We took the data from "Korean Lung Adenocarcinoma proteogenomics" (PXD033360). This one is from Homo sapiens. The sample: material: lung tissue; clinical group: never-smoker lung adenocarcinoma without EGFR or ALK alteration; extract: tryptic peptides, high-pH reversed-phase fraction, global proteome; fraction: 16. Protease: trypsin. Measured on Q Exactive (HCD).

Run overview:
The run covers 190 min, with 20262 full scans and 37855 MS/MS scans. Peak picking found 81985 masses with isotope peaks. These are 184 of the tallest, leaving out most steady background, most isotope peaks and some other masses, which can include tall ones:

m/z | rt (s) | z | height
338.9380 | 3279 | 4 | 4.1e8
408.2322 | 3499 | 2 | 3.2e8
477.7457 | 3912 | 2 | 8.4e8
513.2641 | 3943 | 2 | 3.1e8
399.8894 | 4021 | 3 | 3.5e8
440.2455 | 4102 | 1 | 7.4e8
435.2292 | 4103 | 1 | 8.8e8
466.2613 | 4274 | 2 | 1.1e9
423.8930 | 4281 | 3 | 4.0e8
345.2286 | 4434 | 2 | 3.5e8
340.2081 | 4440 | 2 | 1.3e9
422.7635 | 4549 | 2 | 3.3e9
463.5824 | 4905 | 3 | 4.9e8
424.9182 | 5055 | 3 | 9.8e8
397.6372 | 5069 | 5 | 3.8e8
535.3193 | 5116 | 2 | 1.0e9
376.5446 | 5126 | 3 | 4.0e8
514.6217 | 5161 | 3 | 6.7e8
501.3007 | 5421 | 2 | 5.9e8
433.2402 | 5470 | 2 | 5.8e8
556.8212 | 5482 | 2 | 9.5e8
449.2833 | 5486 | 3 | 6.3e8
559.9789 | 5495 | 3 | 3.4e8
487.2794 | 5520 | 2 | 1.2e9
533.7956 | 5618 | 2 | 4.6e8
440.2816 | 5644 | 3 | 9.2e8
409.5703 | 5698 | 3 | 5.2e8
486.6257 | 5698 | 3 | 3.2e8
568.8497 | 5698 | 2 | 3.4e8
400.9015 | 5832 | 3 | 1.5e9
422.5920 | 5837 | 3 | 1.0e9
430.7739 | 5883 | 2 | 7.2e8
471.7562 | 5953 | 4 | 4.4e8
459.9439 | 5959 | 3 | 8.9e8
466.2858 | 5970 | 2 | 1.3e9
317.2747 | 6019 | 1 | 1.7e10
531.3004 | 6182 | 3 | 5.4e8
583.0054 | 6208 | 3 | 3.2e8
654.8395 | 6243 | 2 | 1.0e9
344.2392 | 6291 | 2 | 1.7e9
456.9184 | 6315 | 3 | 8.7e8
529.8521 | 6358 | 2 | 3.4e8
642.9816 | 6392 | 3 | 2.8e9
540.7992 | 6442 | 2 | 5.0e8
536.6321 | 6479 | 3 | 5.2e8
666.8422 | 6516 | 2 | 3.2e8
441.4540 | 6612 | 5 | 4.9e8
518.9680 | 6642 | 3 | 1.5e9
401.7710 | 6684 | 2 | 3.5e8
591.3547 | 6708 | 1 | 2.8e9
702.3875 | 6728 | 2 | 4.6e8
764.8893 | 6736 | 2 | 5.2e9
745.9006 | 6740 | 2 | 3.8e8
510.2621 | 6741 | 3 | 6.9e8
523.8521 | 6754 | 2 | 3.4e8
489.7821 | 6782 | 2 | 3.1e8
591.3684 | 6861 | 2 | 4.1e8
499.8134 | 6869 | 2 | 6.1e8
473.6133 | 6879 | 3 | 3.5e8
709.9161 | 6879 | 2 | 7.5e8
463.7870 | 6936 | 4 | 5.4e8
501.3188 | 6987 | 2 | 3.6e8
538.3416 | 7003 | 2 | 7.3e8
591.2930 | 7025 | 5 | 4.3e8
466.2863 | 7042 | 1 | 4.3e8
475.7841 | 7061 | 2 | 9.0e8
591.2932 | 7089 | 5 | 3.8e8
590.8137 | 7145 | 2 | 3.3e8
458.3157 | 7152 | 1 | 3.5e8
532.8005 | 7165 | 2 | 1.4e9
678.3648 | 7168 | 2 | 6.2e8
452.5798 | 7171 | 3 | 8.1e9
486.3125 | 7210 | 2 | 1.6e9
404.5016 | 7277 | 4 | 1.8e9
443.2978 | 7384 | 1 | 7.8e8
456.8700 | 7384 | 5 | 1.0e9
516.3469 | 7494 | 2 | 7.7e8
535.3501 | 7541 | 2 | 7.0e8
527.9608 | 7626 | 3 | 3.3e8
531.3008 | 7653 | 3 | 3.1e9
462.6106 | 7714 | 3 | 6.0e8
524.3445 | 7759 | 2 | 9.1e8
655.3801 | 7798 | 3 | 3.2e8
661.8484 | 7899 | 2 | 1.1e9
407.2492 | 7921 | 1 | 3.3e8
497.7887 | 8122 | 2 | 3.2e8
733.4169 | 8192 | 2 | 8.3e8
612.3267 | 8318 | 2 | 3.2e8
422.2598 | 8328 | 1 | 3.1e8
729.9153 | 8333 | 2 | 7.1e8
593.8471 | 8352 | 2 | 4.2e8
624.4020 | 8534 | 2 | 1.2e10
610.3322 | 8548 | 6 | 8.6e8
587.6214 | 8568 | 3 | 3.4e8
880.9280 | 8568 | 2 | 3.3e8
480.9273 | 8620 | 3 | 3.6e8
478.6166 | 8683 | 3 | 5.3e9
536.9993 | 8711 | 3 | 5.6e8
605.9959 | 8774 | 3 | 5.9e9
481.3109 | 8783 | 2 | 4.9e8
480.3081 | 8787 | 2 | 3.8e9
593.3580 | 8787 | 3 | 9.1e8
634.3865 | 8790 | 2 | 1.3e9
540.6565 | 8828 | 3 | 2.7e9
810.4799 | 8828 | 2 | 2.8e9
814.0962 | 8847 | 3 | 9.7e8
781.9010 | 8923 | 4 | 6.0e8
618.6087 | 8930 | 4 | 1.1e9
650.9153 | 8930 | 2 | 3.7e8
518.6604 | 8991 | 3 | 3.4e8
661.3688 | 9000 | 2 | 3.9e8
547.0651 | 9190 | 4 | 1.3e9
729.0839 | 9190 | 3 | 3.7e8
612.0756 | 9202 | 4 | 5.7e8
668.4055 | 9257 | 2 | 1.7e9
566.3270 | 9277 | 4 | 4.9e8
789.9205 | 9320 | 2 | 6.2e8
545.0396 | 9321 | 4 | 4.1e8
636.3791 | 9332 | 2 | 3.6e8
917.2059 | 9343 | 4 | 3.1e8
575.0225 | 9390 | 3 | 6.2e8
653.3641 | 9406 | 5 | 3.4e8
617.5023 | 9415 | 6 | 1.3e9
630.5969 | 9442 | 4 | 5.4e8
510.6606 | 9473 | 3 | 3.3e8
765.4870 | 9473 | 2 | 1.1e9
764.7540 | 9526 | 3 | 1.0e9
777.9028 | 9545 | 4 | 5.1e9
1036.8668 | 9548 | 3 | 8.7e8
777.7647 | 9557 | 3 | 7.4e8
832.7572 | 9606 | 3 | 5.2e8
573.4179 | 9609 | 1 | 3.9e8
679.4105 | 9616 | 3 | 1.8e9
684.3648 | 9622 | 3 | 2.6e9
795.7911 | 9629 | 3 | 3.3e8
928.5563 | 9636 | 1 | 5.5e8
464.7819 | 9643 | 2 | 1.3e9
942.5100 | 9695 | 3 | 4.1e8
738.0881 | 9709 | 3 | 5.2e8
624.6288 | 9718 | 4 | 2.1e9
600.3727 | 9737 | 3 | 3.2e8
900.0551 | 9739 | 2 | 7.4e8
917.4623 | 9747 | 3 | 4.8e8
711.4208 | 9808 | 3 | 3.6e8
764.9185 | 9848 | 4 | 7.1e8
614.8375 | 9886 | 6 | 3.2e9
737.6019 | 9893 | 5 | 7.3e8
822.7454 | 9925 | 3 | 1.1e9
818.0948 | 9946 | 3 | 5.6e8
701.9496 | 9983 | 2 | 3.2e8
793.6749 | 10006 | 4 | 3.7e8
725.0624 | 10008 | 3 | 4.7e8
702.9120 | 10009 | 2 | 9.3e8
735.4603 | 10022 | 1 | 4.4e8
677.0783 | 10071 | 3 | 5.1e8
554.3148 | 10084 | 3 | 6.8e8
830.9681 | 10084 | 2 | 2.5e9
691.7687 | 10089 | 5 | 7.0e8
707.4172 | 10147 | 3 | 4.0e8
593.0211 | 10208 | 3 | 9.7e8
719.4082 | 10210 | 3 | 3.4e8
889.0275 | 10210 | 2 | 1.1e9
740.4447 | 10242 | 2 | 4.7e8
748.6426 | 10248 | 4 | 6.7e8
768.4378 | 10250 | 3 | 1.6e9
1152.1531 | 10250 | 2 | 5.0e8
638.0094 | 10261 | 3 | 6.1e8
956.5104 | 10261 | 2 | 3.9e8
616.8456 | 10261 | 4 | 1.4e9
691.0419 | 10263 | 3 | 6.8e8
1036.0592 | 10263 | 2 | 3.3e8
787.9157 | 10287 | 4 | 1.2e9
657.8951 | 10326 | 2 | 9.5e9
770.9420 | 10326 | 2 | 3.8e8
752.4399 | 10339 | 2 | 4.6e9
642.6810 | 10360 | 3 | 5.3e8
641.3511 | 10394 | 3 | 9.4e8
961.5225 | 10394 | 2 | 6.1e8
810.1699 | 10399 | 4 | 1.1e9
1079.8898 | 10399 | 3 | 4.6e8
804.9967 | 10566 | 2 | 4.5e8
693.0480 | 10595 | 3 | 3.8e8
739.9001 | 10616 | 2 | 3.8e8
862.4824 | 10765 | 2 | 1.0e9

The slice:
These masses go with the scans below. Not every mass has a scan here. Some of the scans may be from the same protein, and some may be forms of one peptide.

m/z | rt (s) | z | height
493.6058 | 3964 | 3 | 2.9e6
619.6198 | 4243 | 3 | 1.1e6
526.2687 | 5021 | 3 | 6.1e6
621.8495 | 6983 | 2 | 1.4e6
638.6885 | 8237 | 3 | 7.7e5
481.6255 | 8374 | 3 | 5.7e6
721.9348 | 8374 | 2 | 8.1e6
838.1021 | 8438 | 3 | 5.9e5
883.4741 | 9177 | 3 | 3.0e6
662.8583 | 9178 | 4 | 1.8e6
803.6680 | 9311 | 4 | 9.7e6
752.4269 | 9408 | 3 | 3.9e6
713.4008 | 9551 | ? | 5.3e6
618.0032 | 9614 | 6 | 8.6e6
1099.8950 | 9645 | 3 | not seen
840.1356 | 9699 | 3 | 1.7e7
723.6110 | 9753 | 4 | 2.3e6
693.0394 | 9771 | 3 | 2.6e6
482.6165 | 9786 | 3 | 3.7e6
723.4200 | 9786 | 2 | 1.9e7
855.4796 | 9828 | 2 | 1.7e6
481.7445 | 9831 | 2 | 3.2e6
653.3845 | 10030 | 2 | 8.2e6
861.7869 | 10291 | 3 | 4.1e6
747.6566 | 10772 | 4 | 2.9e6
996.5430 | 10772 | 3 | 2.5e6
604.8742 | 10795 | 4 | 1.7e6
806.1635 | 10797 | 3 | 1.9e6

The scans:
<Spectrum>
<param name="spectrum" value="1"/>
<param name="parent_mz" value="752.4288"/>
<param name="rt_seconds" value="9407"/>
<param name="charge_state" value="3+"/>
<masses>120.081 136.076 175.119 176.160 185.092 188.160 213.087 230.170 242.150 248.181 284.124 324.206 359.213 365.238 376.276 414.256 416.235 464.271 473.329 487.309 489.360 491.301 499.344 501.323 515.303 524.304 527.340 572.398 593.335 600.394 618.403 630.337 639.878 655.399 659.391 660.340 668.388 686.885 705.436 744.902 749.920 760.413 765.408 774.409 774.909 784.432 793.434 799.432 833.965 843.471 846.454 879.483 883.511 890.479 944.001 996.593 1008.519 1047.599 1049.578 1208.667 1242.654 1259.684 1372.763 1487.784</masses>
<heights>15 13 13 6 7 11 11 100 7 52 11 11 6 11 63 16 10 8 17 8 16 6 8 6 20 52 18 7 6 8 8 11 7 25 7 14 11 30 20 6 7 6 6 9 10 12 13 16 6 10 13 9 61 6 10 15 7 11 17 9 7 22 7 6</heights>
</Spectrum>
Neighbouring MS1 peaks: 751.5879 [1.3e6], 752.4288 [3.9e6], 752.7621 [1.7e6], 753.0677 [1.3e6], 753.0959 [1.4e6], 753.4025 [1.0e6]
Interpretation: [TMT6plex]-PSLQIDIPDALSERDK[TMT6plex], confident, 99%
Protein: Sorting nexin-5 (SNX5, Q9Y5X3)
Peak labels:
mz,ion
376.276,y1
491.301,y2
324.206,y3(2+)
1047.599,y7
524.304,y7(2+)
1259.684,y9
630.337,y9(2+)
1372.763,y10
686.885,y10(2+)
1487.784,y11
414.256,b2
527.340,b3
655.399,b4
883.511,b6
996.593,b7
1208.667,b9
846.454,y5-17
515.303,y7-18(2+)
1242.654,y9-17
499.344,a3
185.092,internal PD-28
213.087,internal PD
242.150,internal LQ
284.124,internal PDA
230.170,intact tag

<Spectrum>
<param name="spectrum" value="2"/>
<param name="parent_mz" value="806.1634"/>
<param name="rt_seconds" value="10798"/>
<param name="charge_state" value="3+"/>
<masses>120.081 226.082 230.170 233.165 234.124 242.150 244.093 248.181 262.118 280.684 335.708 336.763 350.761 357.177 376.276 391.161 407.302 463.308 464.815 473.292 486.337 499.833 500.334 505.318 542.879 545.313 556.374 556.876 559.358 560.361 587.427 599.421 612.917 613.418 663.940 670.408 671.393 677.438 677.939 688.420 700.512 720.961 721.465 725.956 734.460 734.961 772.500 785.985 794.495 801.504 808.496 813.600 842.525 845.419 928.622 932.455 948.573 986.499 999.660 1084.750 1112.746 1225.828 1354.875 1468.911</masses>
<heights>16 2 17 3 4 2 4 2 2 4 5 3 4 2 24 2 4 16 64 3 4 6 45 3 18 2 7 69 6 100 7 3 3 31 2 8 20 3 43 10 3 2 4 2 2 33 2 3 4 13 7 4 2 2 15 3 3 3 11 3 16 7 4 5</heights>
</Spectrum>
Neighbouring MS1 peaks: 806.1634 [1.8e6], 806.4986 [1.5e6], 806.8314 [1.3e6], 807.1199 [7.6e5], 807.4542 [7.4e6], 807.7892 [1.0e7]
Interpretation: [TMT6plex]-K[TMT6plex]LIDALIENFLQPSK[TMT6plex], confident, 99%
Protein: Glucose 1,6-bisphosphate synthase (PGM2L1, Q6PCE3)
Peak labels:
mz,ion
376.276,y1
463.308,y2
560.361,y3
280.684,y3(2+)
688.420,y4
801.504,y5
948.573,y6
587.427,b1
700.512,b2
350.761,b2(2+)
813.600,b3
407.302,b3(2+)
928.622,b4
464.815,b4(2+)
999.660,b5
500.334,b5(2+)
1112.746,b6
556.876,b6(2+)
1225.828,b7
613.418,b7(2+)
1354.875,b8
677.939,b8(2+)
1468.911,b9
734.961,b9(2+)
808.496,b10(2+)
670.408,y4-18
671.393,y4-17
335.708,y4-18(2+)
725.956,b9-18(2+)
1084.750,a6
226.082,internal EN-18
234.124,internal NF-28
242.150,internal LQ
244.093,internal EN
262.118,internal NF
357.177,internal IEN
391.161,internal ENF
120.081,imm. F
230.170,intact tag

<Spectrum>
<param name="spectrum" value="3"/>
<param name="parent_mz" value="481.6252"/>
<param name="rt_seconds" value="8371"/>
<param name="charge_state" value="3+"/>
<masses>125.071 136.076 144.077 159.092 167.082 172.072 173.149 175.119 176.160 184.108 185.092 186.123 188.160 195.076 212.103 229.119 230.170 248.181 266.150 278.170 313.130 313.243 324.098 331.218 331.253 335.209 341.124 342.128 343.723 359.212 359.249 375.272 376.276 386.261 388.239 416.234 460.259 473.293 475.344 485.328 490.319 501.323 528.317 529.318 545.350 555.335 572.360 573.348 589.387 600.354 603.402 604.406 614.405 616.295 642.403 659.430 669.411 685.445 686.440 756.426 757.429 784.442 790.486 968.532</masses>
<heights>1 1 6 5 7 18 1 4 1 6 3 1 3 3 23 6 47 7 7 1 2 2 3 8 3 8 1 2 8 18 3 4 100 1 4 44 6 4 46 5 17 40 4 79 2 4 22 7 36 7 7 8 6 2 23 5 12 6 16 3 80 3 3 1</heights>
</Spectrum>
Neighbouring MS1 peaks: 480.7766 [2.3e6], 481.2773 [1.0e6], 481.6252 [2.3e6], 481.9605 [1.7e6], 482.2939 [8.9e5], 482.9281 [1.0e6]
Interpretation: [TMT6plex]-EGLLDPNVK[TMT6plex], confident, 99%
Protein: ERI1 exoribonuclease 3 (ERI3, O43414)
Peak labels:
mz,ion
376.276,y1
475.344,y2
589.387,y3
686.440,y4
343.723,y4(2+)
359.212,b1
416.234,b2
529.318,b3
642.403,b4
757.429,b5
968.532,b7
359.249,y1-17
572.360,y3-17
669.411,y4-17
335.209,y4-17(2+)
784.442,y5-17
331.218,a1
388.239,a2
501.323,a3
614.405,a4
184.108,internal PN-28
212.103,internal PN
229.119,internal LD
230.170,intact tag

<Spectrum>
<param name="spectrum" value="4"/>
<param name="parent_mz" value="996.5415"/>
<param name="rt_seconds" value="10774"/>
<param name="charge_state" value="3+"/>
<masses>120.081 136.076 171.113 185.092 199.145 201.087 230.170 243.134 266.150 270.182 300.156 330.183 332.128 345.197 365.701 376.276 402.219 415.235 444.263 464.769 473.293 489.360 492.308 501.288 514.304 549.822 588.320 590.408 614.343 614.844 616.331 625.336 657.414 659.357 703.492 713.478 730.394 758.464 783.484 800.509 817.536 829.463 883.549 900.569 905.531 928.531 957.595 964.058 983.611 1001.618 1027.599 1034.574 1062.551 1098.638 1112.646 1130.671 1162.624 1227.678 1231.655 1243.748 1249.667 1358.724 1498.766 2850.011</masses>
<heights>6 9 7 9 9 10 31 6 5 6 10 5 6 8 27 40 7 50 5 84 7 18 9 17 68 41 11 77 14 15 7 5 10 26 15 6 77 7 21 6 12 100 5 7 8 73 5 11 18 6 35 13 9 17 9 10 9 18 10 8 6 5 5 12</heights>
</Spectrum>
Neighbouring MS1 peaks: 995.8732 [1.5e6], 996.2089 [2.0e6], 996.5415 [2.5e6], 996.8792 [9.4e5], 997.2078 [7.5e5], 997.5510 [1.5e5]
Interpretation: [TMT6plex]-DGVSAAVVVAEMASYLETM[Oxidation]NITLK[TMT6plex] via the M+1 peak, probable, 85% or another sequence or form, unlikely, 15%
Protein: Glucose 1,6-bisphosphate synthase (PGM2L1, Q6PCE3)
Peak labels:
mz,ion
376.276,y1
489.360,y2
590.408,y3
703.492,y4
817.536,y5
345.197,b1
402.219,b2
501.288,b3
588.320,b4
659.357,b5
730.394,b6
829.463,b7
928.531,b8
1027.599,b9
1098.638,b10
1227.678,b11
1358.724,b12
800.509,y5-17
900.569,y6-64
1001.618,y7-64
1130.671,y8-64
1243.748,y9-64
1498.766,b14-18
473.293,a3
171.113,internal AV
199.145,internal VV
201.087,internal AE
243.134,internal LE
270.182,internal AVV
300.156,internal VAE
332.128,internal AEM
136.076,imm. Y
230.170,intact tag

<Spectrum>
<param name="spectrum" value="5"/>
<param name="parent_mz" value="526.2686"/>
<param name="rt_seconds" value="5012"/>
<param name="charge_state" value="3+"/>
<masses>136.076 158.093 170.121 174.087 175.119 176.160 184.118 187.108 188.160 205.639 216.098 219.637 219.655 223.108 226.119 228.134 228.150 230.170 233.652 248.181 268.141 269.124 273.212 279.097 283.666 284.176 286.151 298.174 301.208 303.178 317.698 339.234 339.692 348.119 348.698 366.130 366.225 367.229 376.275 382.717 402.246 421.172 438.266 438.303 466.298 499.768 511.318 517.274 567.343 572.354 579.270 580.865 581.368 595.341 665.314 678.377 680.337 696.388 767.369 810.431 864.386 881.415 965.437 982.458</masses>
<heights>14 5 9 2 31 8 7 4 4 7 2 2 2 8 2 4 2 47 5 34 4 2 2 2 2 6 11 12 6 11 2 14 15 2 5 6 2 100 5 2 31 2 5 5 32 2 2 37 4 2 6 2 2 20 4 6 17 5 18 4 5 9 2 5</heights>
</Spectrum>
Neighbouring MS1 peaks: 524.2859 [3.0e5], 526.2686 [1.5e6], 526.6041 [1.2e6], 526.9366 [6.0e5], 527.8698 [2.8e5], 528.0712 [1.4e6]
Interpretation: [TMT6plex]-HVETNSYDVQR, confident, 99%
Protein: Villin-1 (VIL1, P09327)
Peak labels:
mz,ion
175.119,y1
303.178,y2
402.246,y3
517.274,y4
680.337,y5
767.369,y6
881.415,y7
982.458,y8
367.229,b1
184.118,b1(2+)
466.298,b2
233.652,b2(2+)
595.341,b3
298.174,b3(2+)
696.388,b4
348.698,b4(2+)
810.431,b5
158.093,y1-17
286.151,y2-17
864.386,y7-17
965.437,y8-17
678.377,b4-18
339.692,b4-18(2+)
579.270,b8-18(2+)
339.234,a1
438.303,a2
567.343,a3
216.098,internal TN
228.134,internal VQ
279.097,internal YD
348.119,internal SYD-18
366.130,internal SYD
136.076,imm. Y
230.170,intact tag

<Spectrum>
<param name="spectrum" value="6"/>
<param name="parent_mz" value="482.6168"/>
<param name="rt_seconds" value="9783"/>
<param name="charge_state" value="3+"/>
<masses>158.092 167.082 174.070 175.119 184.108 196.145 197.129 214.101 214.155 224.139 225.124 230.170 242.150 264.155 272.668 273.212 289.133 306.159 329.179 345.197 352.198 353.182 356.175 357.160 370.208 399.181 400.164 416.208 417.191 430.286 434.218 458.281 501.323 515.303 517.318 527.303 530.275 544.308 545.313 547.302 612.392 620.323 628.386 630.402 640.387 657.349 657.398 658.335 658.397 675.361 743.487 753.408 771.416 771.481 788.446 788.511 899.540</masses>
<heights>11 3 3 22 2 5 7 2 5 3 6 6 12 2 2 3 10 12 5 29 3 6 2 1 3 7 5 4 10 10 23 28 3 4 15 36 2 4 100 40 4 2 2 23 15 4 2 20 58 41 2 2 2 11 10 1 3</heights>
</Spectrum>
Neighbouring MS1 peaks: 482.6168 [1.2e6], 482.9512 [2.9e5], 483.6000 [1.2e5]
Interpretation: [TMT6plex]-DLSLLQIQMR, confident, 99%
Protein: N-alpha-acetyltransferase 15, NatA auxiliary subunit (NAA15, Q9BXJ9) (or a close relative)
Peak labels:
mz,ion
175.119,y1
306.159,y2
434.218,y3
547.302,y4
675.361,y5
788.446,y6
345.197,b1
458.281,b2
545.313,b3
658.397,b4
771.481,b5
899.540,b6
158.092,y1-17
289.133,y2-17
416.208,y3-18
417.191,y3-17
530.275,y4-17
658.335,y5-17
771.416,y6-17
527.303,b3-18
640.387,b4-18
430.286,a2
517.318,a3
630.402,a4
743.487,a5
214.155,internal LQ-28
242.150,internal LQ
370.208,internal QIQ
230.170,intact tag

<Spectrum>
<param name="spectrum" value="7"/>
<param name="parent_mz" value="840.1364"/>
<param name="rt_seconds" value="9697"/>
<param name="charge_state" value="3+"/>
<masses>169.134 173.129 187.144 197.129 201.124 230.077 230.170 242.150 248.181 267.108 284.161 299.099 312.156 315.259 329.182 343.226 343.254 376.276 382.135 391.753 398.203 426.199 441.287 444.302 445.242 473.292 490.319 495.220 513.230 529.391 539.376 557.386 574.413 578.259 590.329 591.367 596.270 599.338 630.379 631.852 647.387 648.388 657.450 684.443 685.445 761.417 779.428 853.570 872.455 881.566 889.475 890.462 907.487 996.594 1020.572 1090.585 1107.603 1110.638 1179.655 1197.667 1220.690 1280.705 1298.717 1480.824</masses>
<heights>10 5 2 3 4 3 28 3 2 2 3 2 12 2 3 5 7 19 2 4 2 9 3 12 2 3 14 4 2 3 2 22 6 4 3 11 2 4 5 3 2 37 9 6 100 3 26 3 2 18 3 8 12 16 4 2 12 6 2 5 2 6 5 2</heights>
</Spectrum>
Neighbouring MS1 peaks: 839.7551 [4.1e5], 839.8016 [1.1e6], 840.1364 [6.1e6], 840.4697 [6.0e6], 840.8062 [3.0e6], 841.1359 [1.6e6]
Interpretation: [TMT6plex]-LTLQPVDNSTISLQMGTNK[TMT6plex], confident, 99%
Protein: Calponin-3 (CNN3, Q15417)
Peak labels:
mz,ion
376.276,y1
490.319,y2
591.367,y3
648.388,y4
779.428,y5
907.487,y6
1020.572,y7
1107.603,y8
1220.690,y9
343.254,b1
444.302,b2
557.386,b3
685.445,b4
881.566,b6
996.594,b7
1110.638,b8
1197.667,b9
1298.717,b10
473.292,y2-17
630.379,y4-18
761.417,y5-18
889.475,y6-18
890.462,y6-17
445.242,y6-18(2+)
1090.585,y8-17
539.376,b3-18
1179.655,b9-18
1280.705,b10-18
1480.824,b12-18
315.259,a1
529.391,a3
657.450,a4
853.570,a6
169.134,internal PV-28
173.129,internal IS-28
197.129,internal PV
201.124,internal IS
230.077,internal DN
242.150,internal LQ
312.156,internal PVD
329.182,internal SLQ
426.199,internal PVDN
513.230,internal PVDNS
230.170,intact tag

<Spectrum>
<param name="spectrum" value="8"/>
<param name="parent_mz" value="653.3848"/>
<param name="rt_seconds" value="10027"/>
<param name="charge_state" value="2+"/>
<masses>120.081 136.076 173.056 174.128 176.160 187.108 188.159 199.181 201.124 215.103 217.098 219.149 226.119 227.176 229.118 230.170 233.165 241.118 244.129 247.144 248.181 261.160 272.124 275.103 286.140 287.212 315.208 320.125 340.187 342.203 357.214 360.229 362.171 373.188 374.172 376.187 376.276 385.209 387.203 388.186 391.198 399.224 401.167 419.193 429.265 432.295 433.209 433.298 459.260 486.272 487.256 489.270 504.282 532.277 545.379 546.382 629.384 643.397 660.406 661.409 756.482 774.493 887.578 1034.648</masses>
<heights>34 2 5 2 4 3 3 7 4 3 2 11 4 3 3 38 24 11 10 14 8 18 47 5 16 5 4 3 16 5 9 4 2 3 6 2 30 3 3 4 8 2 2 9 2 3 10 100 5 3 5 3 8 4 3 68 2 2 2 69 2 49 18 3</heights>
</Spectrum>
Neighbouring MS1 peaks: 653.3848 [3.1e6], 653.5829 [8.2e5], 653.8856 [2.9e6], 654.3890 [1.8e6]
Interpretation: GDVFLLDLGK[TMT6plex], confident, 99%
Protein: Villin-1 (VIL1, P09327) (or a close relative)
Peak labels:
mz,ion
376.276,y1
433.298,y2
546.382,y3
661.409,y4
774.493,y5
887.578,y6
1034.648,y7
173.056,b2
272.124,b3
419.193,b4
532.277,b5
643.397,y4-18
756.482,y5-18
244.129,a3
391.198,a4
504.282,a5
187.108,internal DV-28
199.181,internal LL-28
201.124,internal LD-28
215.103,internal DV
219.149,internal VF-28
227.176,internal LL
229.118,internal LD
233.165,internal FL-28
247.144,internal VF
261.160,internal FL
286.140,internal DLG
342.203,internal LLD
360.229,internal VFL
362.171,internal DVF
399.224,internal LDLG
489.270,internal FLLD
120.081,imm. F
230.170,intact tag

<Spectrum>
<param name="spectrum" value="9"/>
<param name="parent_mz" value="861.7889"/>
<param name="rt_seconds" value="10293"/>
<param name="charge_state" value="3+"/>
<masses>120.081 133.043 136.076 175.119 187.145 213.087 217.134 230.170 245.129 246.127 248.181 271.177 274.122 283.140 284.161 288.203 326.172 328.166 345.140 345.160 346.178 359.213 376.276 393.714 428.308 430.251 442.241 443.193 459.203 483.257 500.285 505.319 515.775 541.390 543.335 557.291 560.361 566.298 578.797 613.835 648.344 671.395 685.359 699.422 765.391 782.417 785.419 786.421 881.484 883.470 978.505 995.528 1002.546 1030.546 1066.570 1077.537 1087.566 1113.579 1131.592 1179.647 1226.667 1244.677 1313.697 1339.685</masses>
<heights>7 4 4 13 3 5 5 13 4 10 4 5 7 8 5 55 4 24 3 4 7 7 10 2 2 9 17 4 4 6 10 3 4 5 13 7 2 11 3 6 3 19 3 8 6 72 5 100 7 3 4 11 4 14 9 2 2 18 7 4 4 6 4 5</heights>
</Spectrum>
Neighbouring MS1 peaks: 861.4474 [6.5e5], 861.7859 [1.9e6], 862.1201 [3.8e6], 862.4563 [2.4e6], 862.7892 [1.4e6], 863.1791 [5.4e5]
Interpretation: [TMT6plex]-EALQDPFTLC[Carbamidomethyl]LANVPGQPDLR, confident, 99%
Protein: Protein KHNYN (KHNYN, O15037)
Peak labels:
mz,ion
175.119,y1
288.203,y2
500.285,y4
685.359,y6
782.417,y7
881.484,y8
995.528,y9
1066.570,y10
1179.647,y11
1339.685,y12
359.213,b1
430.251,b2
543.335,b3
671.395,b4
786.421,b5
883.470,b6
1030.546,b7
1131.592,b8
1244.677,b9
271.177,y2-17
483.257,y4-17
765.391,y7-17
978.505,y9-17
1113.579,b8-18
1226.667,b9-18
1002.546,a7
213.087,internal DP
217.134,internal PF-28
245.129,internal PF
246.127,internal LC[Carbamidomethyl]-28
274.122,internal LC[Carbamidomethyl]
283.140,internal PGQ
326.172,internal PDL
328.166,internal PFT-18
345.160,internal C[Carbamidomethyl]LA
346.178,internal PFT
459.203,internal C[Carbamidomethyl]LAN
120.081,imm. F
133.043,imm. C(cam)
230.170,intact tag

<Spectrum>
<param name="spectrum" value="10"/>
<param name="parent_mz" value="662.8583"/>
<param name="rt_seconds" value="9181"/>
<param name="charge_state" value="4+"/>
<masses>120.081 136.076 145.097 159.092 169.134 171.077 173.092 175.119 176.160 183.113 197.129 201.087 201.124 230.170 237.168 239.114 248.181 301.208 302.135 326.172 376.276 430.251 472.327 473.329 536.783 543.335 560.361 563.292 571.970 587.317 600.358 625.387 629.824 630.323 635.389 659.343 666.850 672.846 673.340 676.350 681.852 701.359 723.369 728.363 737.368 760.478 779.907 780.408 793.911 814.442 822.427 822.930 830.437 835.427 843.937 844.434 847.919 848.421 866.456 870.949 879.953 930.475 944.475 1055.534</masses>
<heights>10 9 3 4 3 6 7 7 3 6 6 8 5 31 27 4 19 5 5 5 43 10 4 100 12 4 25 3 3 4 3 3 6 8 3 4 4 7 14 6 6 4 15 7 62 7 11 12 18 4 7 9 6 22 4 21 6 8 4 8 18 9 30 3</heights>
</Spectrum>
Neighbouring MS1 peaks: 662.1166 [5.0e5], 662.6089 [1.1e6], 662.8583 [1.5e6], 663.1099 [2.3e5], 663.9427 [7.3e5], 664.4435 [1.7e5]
Interpretation: [TMT6plex]-AELGNSRDWSQITAEVTSPK[TMT6plex] via the M+1 peak, confident, 99%
Protein: Villin-1 (VIL1, P09327)
Peak labels:
mz,ion
376.276,y1
473.329,y2
237.168,y2(2+)
560.361,y3
760.478,y5
301.208,b1
430.251,b2
543.335,b3
600.358,b4
536.783,b8(2+)
629.824,b9(2+)
673.340,b10(2+)
737.368,b11(2+)
793.911,b12(2+)
844.434,b13(2+)
879.953,b14(2+)
944.475,b15(2+)
1055.534,b8-17
728.363,b11-18(2+)
835.427,b13-18(2+)
870.949,b14-18(2+)
145.097,internal TA-28
173.092,internal TA
183.113,internal VT-18
201.087,internal AE
201.124,internal VT
302.135,internal TAE
159.092,imm. W
230.170,intact tag
630.323,b9(2+) isotope

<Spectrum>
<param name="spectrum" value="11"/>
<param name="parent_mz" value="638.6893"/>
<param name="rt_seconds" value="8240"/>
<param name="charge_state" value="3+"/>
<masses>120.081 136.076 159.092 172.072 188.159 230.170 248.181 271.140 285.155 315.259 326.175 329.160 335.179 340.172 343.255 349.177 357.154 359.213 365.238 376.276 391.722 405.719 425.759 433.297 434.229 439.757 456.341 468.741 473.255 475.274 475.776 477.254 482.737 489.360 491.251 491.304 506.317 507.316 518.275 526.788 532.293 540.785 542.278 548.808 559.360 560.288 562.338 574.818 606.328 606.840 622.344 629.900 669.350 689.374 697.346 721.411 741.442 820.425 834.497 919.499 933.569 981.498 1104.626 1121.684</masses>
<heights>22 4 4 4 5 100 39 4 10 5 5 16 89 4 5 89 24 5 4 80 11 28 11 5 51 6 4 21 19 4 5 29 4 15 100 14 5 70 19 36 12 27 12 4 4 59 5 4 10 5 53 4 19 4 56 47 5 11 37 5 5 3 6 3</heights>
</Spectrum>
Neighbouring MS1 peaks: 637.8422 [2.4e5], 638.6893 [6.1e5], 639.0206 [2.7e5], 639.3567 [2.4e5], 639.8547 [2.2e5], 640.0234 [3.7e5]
Interpretation: [TMT6plex]-ENSHLGNVLVDMK[TMT6plex], confident, 99%
Protein: Multivesicular body subunit 12B (MVB12B, Q9H7P6)
Peak labels:
mz,ion
376.276,y1
507.316,y2
622.344,y3
721.411,y4
834.497,y5
933.569,y6
1104.626,y8
359.213,b1
473.255,b2
560.288,b3
697.346,b4
349.177,b4(2+)
405.719,b5(2+)
434.229,b6(2+)
981.498,b7
491.251,b7(2+)
540.785,b8(2+)
542.278,b3-18
340.172,b4-18(2+)
482.737,b7-17(2+)
532.293,a3
669.350,a4
172.072,internal GN
271.140,internal GNV
285.155,internal LGN
230.170,intact tag

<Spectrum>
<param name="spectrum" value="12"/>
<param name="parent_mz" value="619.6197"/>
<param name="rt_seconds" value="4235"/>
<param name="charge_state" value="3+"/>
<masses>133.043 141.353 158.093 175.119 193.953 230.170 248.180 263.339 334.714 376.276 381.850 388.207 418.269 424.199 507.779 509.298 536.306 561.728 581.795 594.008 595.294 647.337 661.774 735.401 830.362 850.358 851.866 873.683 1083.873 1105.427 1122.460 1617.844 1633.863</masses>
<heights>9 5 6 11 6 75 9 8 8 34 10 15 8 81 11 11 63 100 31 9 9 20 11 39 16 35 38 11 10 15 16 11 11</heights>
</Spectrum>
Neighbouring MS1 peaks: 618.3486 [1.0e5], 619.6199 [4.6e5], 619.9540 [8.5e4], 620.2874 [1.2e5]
Interpretation: [TMT6plex]-GREC[Carbamidomethyl]DC[Carbamidomethyl]DAQC[Carbamidomethyl]K[TMT6plex], probable, 90%
Protein: Proteoglycan 4 (PRG4, Q92954)
Peak labels:
mz,ion
376.276,y1
536.306,y2
735.401,y4
424.199,b5(2+)
561.728,b7(2+)
647.337,y3-17
830.362,b5-17
1105.427,b7-17
133.043,imm. C(cam)
230.170,intact tag

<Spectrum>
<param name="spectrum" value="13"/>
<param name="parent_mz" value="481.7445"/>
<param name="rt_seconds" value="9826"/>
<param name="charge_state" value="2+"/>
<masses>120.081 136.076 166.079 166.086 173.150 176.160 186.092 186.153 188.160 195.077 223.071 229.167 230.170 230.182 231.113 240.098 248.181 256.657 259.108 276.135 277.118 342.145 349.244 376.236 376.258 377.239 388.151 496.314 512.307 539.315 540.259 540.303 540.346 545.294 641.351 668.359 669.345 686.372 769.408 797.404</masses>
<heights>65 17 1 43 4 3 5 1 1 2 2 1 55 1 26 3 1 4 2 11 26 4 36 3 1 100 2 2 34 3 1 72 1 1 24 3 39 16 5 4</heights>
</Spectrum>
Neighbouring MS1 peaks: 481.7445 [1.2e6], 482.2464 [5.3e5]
Interpretation: none found

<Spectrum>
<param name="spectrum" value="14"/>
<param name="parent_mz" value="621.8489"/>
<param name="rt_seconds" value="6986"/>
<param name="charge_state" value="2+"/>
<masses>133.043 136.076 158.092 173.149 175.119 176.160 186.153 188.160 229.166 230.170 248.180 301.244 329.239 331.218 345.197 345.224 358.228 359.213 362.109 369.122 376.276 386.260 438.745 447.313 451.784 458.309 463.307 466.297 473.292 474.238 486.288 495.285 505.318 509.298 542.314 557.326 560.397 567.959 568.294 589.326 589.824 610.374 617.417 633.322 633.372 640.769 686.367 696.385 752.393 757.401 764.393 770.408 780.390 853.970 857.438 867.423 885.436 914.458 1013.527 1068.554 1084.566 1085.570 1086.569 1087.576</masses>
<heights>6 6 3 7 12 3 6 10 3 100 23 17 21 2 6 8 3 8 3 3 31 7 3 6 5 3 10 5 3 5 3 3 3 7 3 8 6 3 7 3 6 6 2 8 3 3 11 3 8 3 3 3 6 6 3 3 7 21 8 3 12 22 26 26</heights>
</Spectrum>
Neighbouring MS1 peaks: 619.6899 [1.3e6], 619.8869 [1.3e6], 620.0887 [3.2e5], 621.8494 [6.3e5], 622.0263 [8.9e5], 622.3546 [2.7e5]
Interpretation: [TMT6plex]-VGSC[Carbamidomethyl]FSK[TMT6plex], confident, 99%
Protein: Noggin (NOG, Q13253)
Peak labels:
mz,ion
376.276,y1
463.307,y2
610.374,y3
770.408,y4
857.438,y5
914.458,y6
329.239,b1
386.260,b2
473.292,b3
633.322,b4
780.390,b5
867.423,b6
752.393,y4-18
301.244,a1
133.043,imm. C(cam)
230.170,intact tag

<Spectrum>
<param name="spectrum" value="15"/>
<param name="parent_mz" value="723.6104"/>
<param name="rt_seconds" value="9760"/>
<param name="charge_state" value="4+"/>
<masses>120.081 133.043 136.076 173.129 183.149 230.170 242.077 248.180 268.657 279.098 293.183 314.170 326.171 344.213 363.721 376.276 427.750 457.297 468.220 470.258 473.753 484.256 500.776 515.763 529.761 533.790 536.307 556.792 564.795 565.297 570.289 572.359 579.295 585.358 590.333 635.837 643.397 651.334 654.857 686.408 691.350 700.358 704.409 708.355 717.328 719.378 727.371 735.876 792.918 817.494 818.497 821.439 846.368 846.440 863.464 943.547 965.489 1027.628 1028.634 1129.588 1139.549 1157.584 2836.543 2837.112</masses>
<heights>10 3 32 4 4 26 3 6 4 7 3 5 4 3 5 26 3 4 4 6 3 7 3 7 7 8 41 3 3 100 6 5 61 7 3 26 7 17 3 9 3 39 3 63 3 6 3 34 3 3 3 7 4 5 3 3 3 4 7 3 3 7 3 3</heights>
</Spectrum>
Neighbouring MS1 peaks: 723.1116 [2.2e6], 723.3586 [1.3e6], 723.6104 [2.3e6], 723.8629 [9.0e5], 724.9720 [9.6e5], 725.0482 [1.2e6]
Interpretation: [TMT6plex]-NLQTC[Carbamidomethyl]M[Oxidation]EVLEALYDGSLGDC[Carbamidomethyl]K[TMT6plex] via the M+1 peak, confident, 99%
Protein: N-alpha-acetyltransferase 15, NatA auxiliary subunit (NAA15, Q9BXJ9)
Peak labels:
mz,ion
376.276,y1
536.307,y2
268.657,y2(2+)
651.334,y3
326.171,y3(2+)
708.355,y4
821.439,y5
965.489,y7
344.213,b1
457.297,b2
585.358,b3
686.408,b4
846.440,b5
1157.584,b8-64
314.170,internal LEA
133.043,imm. C(cam)
136.076,imm. Y
230.170,intact tag

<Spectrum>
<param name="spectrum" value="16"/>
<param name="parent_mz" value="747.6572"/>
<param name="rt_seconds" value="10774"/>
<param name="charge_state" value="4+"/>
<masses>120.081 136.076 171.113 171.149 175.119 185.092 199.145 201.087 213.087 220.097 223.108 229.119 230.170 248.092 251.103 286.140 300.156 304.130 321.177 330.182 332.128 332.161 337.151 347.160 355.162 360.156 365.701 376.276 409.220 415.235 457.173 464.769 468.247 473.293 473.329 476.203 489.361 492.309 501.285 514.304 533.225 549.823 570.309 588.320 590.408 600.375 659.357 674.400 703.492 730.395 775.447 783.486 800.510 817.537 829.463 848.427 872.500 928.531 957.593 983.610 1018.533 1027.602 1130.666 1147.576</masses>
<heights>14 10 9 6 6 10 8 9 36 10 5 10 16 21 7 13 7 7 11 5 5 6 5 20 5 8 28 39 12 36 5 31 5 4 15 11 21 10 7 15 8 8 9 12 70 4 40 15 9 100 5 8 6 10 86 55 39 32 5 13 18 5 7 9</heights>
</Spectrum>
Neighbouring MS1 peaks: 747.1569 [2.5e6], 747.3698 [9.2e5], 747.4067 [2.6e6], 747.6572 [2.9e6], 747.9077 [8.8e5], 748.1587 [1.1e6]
Interpretation: [TMT6plex]-DGVSAAVVVAEM[Oxidation]ASYLETMNITLK[TMT6plex] via the M+1 peak, possible, 60% or [TMT6plex]-DGVSAAVVVAEMASYLETM[Oxidation]NITLK[TMT6plex] via the M+1 peak, unlikely, 30%
Protein: Glucose 1,6-bisphosphate synthase (PGM2L1, Q6PCE3)
Peak labels for the first candidate:
mz,ion
376.276,y1
489.361,y2
590.408,y3
703.492,y4
817.537,y5
501.285,b3
588.320,b4
659.357,b5
730.395,b6
829.463,b7
928.531,b8
1027.602,b9
800.510,y5-17
570.309,b4-18
473.293,a3
171.113,internal AV
171.149,internal VV-28
199.145,internal VV
201.087,internal AE
223.108,internal SY-28
251.103,internal SY
300.156,internal VAE
136.076,imm. Y
230.170,intact tag

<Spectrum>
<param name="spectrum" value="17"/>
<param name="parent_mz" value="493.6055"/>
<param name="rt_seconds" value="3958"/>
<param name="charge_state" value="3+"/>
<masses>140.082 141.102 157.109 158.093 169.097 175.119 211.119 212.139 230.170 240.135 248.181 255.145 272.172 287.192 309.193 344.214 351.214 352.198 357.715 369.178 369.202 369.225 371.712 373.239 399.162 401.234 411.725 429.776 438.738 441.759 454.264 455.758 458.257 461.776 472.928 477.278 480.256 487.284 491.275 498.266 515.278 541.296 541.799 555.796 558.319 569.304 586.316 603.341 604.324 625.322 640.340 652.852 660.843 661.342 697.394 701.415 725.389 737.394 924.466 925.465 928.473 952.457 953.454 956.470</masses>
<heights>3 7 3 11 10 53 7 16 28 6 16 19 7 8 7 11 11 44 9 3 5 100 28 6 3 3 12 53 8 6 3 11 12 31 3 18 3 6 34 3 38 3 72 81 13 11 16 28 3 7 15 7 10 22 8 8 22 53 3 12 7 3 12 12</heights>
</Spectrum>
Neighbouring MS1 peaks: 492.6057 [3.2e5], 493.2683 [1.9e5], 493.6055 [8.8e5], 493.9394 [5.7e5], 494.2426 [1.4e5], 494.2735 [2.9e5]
Interpretation: [TMT6plex]-GGGGGARPAAEPPR, confident, 99%
Protein: DENN domain-containing protein 11 (DENND11, A4D1U4)
Peak labels:
mz,ion
175.119,y1
272.172,y2
369.225,y3
498.266,y4
569.304,y5
640.340,y6
737.394,y7
369.202,y7(2+)
287.192,b1
344.214,b2
401.234,b3
458.257,b4
515.278,b5
586.316,b6
371.712,b7(2+)
455.758,b9(2+)
491.275,b10(2+)
555.796,b11(2+)
604.324,b12(2+)
652.852,b13(2+)
157.109,y1-18
158.093,y1-17
255.145,y2-17
351.214,y3-18
352.198,y3-17
480.256,y4-18
438.738,y8-17(2+)
725.389,b7-17
411.725,b8-17(2+)
373.239,a3
487.284,a5
558.319,a6
141.102,internal PA-28
169.097,internal PA
240.135,internal PAA
369.178,internal PAAE
230.170,intact tag

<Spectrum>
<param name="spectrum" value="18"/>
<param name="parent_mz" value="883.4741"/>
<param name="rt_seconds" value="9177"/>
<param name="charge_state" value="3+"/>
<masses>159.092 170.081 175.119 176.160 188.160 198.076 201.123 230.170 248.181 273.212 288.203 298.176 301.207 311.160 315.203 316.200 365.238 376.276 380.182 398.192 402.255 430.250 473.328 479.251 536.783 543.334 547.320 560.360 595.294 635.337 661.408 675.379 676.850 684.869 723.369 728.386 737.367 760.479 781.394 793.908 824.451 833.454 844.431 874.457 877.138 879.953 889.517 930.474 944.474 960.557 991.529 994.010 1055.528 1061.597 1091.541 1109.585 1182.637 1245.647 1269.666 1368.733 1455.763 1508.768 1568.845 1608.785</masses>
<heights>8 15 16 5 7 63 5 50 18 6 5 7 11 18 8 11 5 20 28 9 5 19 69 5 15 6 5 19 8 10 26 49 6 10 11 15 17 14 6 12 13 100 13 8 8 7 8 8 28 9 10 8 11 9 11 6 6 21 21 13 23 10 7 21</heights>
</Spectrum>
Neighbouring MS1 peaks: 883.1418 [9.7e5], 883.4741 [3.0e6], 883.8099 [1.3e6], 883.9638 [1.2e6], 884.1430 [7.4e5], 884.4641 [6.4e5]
Interpretation: [TMT6plex]-AELGNSRDWSQITAEVTSPK[TMT6plex] via the M+1 peak, confident, 99%
Protein: Villin-1 (VIL1, P09327)
Peak labels:
mz,ion
376.276,y1
473.328,y2
560.360,y3
661.408,y4
760.479,y5
889.517,y6
960.557,y7
1061.597,y8
1109.585,y18(2+)
301.207,b1
430.250,b2
543.334,b3
536.783,b8(2+)
737.367,b11(2+)
793.908,b12(2+)
844.431,b13(2+)
879.953,b14(2+)
944.474,b15(2+)
994.010,b16(2+)
1055.528,b8-17
273.212,a1
402.255,a2
877.138,precursor-18(3+)
159.092,imm. W
230.170,intact tag

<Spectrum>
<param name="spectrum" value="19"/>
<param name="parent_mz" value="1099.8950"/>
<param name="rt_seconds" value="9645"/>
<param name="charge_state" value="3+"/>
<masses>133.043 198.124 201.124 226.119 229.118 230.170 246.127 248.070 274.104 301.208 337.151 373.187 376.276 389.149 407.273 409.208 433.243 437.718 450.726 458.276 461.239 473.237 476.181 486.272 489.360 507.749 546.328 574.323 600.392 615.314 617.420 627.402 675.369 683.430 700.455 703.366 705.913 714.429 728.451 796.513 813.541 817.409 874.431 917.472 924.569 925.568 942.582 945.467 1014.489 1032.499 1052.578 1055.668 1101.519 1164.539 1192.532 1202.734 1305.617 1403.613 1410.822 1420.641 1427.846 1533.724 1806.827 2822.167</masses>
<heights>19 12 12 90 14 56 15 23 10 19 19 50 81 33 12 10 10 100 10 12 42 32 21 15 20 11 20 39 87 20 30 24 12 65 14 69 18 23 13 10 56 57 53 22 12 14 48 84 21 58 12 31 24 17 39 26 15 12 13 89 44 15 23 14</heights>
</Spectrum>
Interpretation: [TMT6plex]-AC[Carbamidomethyl]IENGASC[Carbamidomethyl]IDISGEPQFLELM[Oxidation]QLK[TMT6plex], confident, 99%
Protein: Saccharopine dehydrogenase-like oxidoreductase (SCCPDH, Q8NBX0)
Peak labels:
mz,ion
376.276,y1
489.360,y2
617.420,y3
301.208,b1
461.239,b2
574.323,b3
703.366,b4
817.409,b5
874.431,b6
945.467,b7
1032.499,b8
1192.532,b9
1305.617,b10
1420.641,b11
1533.724,b12
1806.827,b15
600.392,y3-17
700.455,y4-64
813.541,y5-64
942.582,y6-64
1055.668,y7-64
1202.734,y8-64
1427.846,y10-64
1014.489,b8-18
1403.613,b11-17
433.243,a2
546.328,a3
675.369,a4
917.472,a7
1164.539,a9
198.124,internal PQ-28
201.124,internal IS
226.119,internal PQ
229.118,internal ID
248.070,internal SC[Carbamidomethyl]
274.104,internal SGE
373.187,internal PQF
389.149,internal C[Carbamidomethyl]ID
476.181,internal SC[Carbamidomethyl]ID
486.272,internal PQFL
615.314,internal PQFLE
133.043,imm. C(cam)
230.170,intact tag

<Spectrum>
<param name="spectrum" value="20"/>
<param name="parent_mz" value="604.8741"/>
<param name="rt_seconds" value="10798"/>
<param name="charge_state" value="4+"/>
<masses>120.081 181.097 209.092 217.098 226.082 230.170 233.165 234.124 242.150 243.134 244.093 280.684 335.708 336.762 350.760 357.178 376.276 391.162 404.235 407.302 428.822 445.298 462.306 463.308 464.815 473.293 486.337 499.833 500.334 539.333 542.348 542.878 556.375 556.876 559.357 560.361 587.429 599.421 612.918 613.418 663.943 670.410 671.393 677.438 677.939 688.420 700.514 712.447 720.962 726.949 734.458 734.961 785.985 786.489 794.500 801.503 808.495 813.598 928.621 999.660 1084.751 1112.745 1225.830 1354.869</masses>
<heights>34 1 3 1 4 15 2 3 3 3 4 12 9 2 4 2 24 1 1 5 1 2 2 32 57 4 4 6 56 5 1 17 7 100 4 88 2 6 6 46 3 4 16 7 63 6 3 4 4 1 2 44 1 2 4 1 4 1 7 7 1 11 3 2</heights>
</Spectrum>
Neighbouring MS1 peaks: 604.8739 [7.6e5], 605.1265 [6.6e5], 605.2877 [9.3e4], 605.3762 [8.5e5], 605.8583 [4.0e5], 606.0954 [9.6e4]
Same neutral mass as scan 2, in a different charge state and at about the same time. Shared peaks include scan 2's b9(2+), b10(2+), y1, y2, y3, y3(2+), y4 and y5.
Interpretation: [TMT6plex]-K[TMT6plex]LIDALIENFLQPSK[TMT6plex], confident, 99%
Protein: Glucose 1,6-bisphosphate synthase (PGM2L1, Q6PCE3)
Peak labels:
mz,ion
376.276,y1
463.308,y2
560.361,y3
280.684,y3(2+)
688.420,y4
801.503,y5
587.429,b1
700.514,b2
350.760,b2(2+)
813.598,b3
407.302,b3(2+)
928.621,b4
464.815,b4(2+)
999.660,b5
500.334,b5(2+)
1112.745,b6
556.876,b6(2+)
1225.830,b7
613.418,b7(2+)
1354.869,b8
677.939,b8(2+)
734.961,b9(2+)
808.495,b10(2+)
445.298,y2-18
542.348,y3-18
670.410,y4-18
671.393,y4-17
335.708,y4-18(2+)
1084.751,a6
226.082,internal EN-18
242.150,internal LQ
243.134,internal IE
244.093,internal EN
357.178,internal IEN
391.162,internal ENF
120.081,imm. F
230.170,intact tag

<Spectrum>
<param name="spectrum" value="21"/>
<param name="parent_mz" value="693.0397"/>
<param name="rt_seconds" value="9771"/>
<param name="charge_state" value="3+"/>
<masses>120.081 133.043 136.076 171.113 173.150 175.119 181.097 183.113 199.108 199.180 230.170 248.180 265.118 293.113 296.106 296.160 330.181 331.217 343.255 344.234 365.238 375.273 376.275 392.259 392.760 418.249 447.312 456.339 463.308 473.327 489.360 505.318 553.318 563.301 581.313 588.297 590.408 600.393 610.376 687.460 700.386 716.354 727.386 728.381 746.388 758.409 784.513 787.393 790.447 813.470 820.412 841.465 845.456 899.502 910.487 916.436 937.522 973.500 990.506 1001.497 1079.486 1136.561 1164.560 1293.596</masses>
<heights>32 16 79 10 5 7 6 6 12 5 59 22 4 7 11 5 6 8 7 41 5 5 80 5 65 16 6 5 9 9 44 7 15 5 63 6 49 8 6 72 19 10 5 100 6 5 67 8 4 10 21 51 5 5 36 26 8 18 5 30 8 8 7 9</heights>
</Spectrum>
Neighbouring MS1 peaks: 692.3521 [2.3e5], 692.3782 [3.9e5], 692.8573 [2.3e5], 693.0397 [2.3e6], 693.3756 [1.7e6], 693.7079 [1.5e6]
Interpretation: [TMT6plex]-TSYFLC[Carbamidomethyl]YEPPTIK[TMT6plex], confident, 99%
Protein: Glucose 1,6-bisphosphate synthase (PGM2L1, Q6PCE3)
Peak labels:
mz,ion
376.275,y1
489.360,y2
590.408,y3
687.460,y4
344.234,y4(2+)
784.513,y5
392.760,y5(2+)
331.217,b1
418.249,b2
581.313,b3
728.381,b4
841.465,b5
1001.497,b6
1164.560,b7
1293.596,b8
563.301,b3-18
553.318,a3
700.386,a4
813.470,a5
973.500,a6
1136.561,a7
171.113,internal PT-28
181.097,internal PT-18
199.108,internal PT
265.118,internal YE-28
293.113,internal YE
296.160,internal PPT
120.081,imm. F
133.043,imm. C(cam)
136.076,imm. Y
230.170,intact tag

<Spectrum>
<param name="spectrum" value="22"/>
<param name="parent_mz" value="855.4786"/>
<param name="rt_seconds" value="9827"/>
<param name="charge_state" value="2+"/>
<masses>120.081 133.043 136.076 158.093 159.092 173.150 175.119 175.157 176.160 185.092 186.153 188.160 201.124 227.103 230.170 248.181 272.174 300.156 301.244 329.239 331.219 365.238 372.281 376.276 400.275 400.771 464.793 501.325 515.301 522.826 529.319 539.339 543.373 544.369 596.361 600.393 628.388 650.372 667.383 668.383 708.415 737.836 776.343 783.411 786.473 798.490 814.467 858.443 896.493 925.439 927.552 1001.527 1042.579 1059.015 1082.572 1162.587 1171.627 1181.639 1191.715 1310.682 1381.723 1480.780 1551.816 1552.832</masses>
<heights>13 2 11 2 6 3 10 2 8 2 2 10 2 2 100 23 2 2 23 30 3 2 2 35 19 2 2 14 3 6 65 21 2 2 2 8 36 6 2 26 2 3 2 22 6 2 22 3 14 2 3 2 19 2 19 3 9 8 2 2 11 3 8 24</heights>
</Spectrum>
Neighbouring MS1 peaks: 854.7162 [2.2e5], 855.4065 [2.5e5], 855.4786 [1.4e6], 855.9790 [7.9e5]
Interpretation: [TMT6plex]-VAEVWLDEYK[TMT6plex], confident, 99%
Protein: Polypeptide N-acetylgalactosaminyltransferase 5 (GALNT5, Q7Z7M9)
Peak labels:
mz,ion
376.276,y1
539.339,y2
668.383,y3
783.411,y4
896.493,y5
1082.572,y6
1181.639,y7
1310.682,y8
1381.723,y9
329.239,b1
400.275,b2
529.319,b3
628.388,b4
814.467,b5
927.552,b6
1042.579,b7
1171.627,b8
650.372,y3-18
301.244,a1
372.281,a2
501.325,a3
600.393,a4
786.473,a5
300.156,internal AEV
136.076,imm. Y
159.092,imm. W
230.170,intact tag

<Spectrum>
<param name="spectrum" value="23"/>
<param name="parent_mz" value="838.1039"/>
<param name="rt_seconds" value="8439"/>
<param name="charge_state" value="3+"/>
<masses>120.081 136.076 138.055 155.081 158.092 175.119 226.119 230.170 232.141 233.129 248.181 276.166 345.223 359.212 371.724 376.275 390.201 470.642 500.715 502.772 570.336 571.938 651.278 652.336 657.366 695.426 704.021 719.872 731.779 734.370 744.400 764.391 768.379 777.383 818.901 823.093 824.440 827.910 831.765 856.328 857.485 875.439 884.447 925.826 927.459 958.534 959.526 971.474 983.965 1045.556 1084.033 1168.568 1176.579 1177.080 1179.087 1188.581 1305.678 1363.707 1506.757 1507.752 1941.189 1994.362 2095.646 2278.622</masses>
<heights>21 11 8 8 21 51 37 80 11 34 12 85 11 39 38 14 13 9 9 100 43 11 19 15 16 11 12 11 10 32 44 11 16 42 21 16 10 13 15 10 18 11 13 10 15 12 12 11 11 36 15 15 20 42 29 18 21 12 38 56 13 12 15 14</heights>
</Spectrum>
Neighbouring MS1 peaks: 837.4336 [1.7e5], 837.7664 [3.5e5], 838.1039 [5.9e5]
Interpretation: unassigned

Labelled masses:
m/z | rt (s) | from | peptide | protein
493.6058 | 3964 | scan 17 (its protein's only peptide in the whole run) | [TMT6plex]-GGGGGARPAAEPPR | DENND11 (rests on one peptide)
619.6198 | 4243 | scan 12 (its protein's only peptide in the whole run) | [TMT6plex]-GREC[Carbamidomethyl]DC[Carbamidomethyl]DAQC[Carbamidomethyl]K[TMT6plex] | PRG4 (rests on one peptide)
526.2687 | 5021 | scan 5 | [TMT6plex]-HVETNSYDVQR | VIL1
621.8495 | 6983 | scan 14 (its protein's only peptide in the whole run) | [TMT6plex]-VGSC[Carbamidomethyl]FSK[TMT6plex] | NOG (rests on one peptide)
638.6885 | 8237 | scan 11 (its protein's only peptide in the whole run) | [TMT6plex]-ENSHLGNVLVDMK[TMT6plex] | MVB12B (rests on one peptide)
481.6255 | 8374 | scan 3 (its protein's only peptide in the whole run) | [TMT6plex]-EGLLDPNVK[TMT6plex] | ERI3 (rests on one peptide)
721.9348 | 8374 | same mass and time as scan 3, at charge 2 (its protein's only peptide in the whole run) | [TMT6plex]-EGLLDPNVK[TMT6plex] | ERI3 (rests on one peptide)
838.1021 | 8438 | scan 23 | unlabelled | -
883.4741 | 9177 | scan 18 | [TMT6plex]-AELGNSRDWSQITAEVTSPK[TMT6plex] via the M+1 peak | VIL1
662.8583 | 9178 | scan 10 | [TMT6plex]-AELGNSRDWSQITAEVTSPK[TMT6plex] via the M+1 peak | VIL1
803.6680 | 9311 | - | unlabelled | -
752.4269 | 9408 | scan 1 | [TMT6plex]-PSLQIDIPDALSERDK[TMT6plex] | SNX5
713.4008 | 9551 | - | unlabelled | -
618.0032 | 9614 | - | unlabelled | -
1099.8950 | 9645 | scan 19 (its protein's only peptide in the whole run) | [TMT6plex]-AC[Carbamidomethyl]IENGASC[Carbamidomethyl]IDISGEPQFLELM[Oxidation]QLK[TMT6plex] | SCCPDH (rests on one peptide)
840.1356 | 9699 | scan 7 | [TMT6plex]-LTLQPVDNSTISLQMGTNK[TMT6plex] | CNN3
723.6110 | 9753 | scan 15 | [TMT6plex]-NLQTC[Carbamidomethyl]M[Oxidation]EVLEALYDGSLGDC[Carbamidomethyl]K[TMT6plex] via the M+1 peak | NAA15
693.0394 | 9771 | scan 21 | [TMT6plex]-TSYFLC[Carbamidomethyl]YEPPTIK[TMT6plex] | PGM2L1
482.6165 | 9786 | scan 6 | [TMT6plex]-DLSLLQIQMR | NAA15 (or a close relative)
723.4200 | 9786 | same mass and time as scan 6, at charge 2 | [TMT6plex]-DLSLLQIQMR | NAA15 (or a close relative)
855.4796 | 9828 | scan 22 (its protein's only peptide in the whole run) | [TMT6plex]-VAEVWLDEYK[TMT6plex] | GALNT5 (rests on one peptide)
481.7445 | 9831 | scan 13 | unlabelled | -
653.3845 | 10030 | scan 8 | GDVFLLDLGK[TMT6plex] | VIL1 (or a close relative)
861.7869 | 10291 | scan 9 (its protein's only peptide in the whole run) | [TMT6plex]-EALQDPFTLC[Carbamidomethyl]LANVPGQPDLR | KHNYN (rests on one peptide)
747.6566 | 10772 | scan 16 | [TMT6plex]-DGVSAAVVVAEM[Oxidation]ASYLETMNITLK[TMT6plex] via the M+1 peak (site uncertain) | PGM2L1
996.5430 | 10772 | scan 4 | [TMT6plex]-DGVSAAVVVAEMASYLETM[Oxidation]NITLK[TMT6plex] via the M+1 peak | PGM2L1
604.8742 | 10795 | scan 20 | [TMT6plex]-K[TMT6plex]LIDALIENFLQPSK[TMT6plex] | PGM2L1
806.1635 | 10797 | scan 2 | [TMT6plex]-K[TMT6plex]LIDALIENFLQPSK[TMT6plex] | PGM2L1

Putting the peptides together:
- Scans 2, 4, 16, 20 and 21: 3 peptides of Glucose 1,6-bisphosphate synthase (PGM2L1, Q6PCE3). These scans cover residues 449-472, 489-501 and 600-614 of its 622 residues.
- Scans 5, 8, 10 and 18: 3 peptides of Villin-1 (VIL1, P09327). These scans cover residues 128-138, 163-172 and 730-749 of its 827 residues. 1 of the peptides could also come from a close relative.
- Scans 6 and 15: 2 peptides of N-alpha-acetyltransferase 15, NatA auxiliary subunit (NAA15, Q9BXJ9). These scans cover residues 119-128 and 798-818 of its 866 residues. 1 of the peptides could also come from a close relative.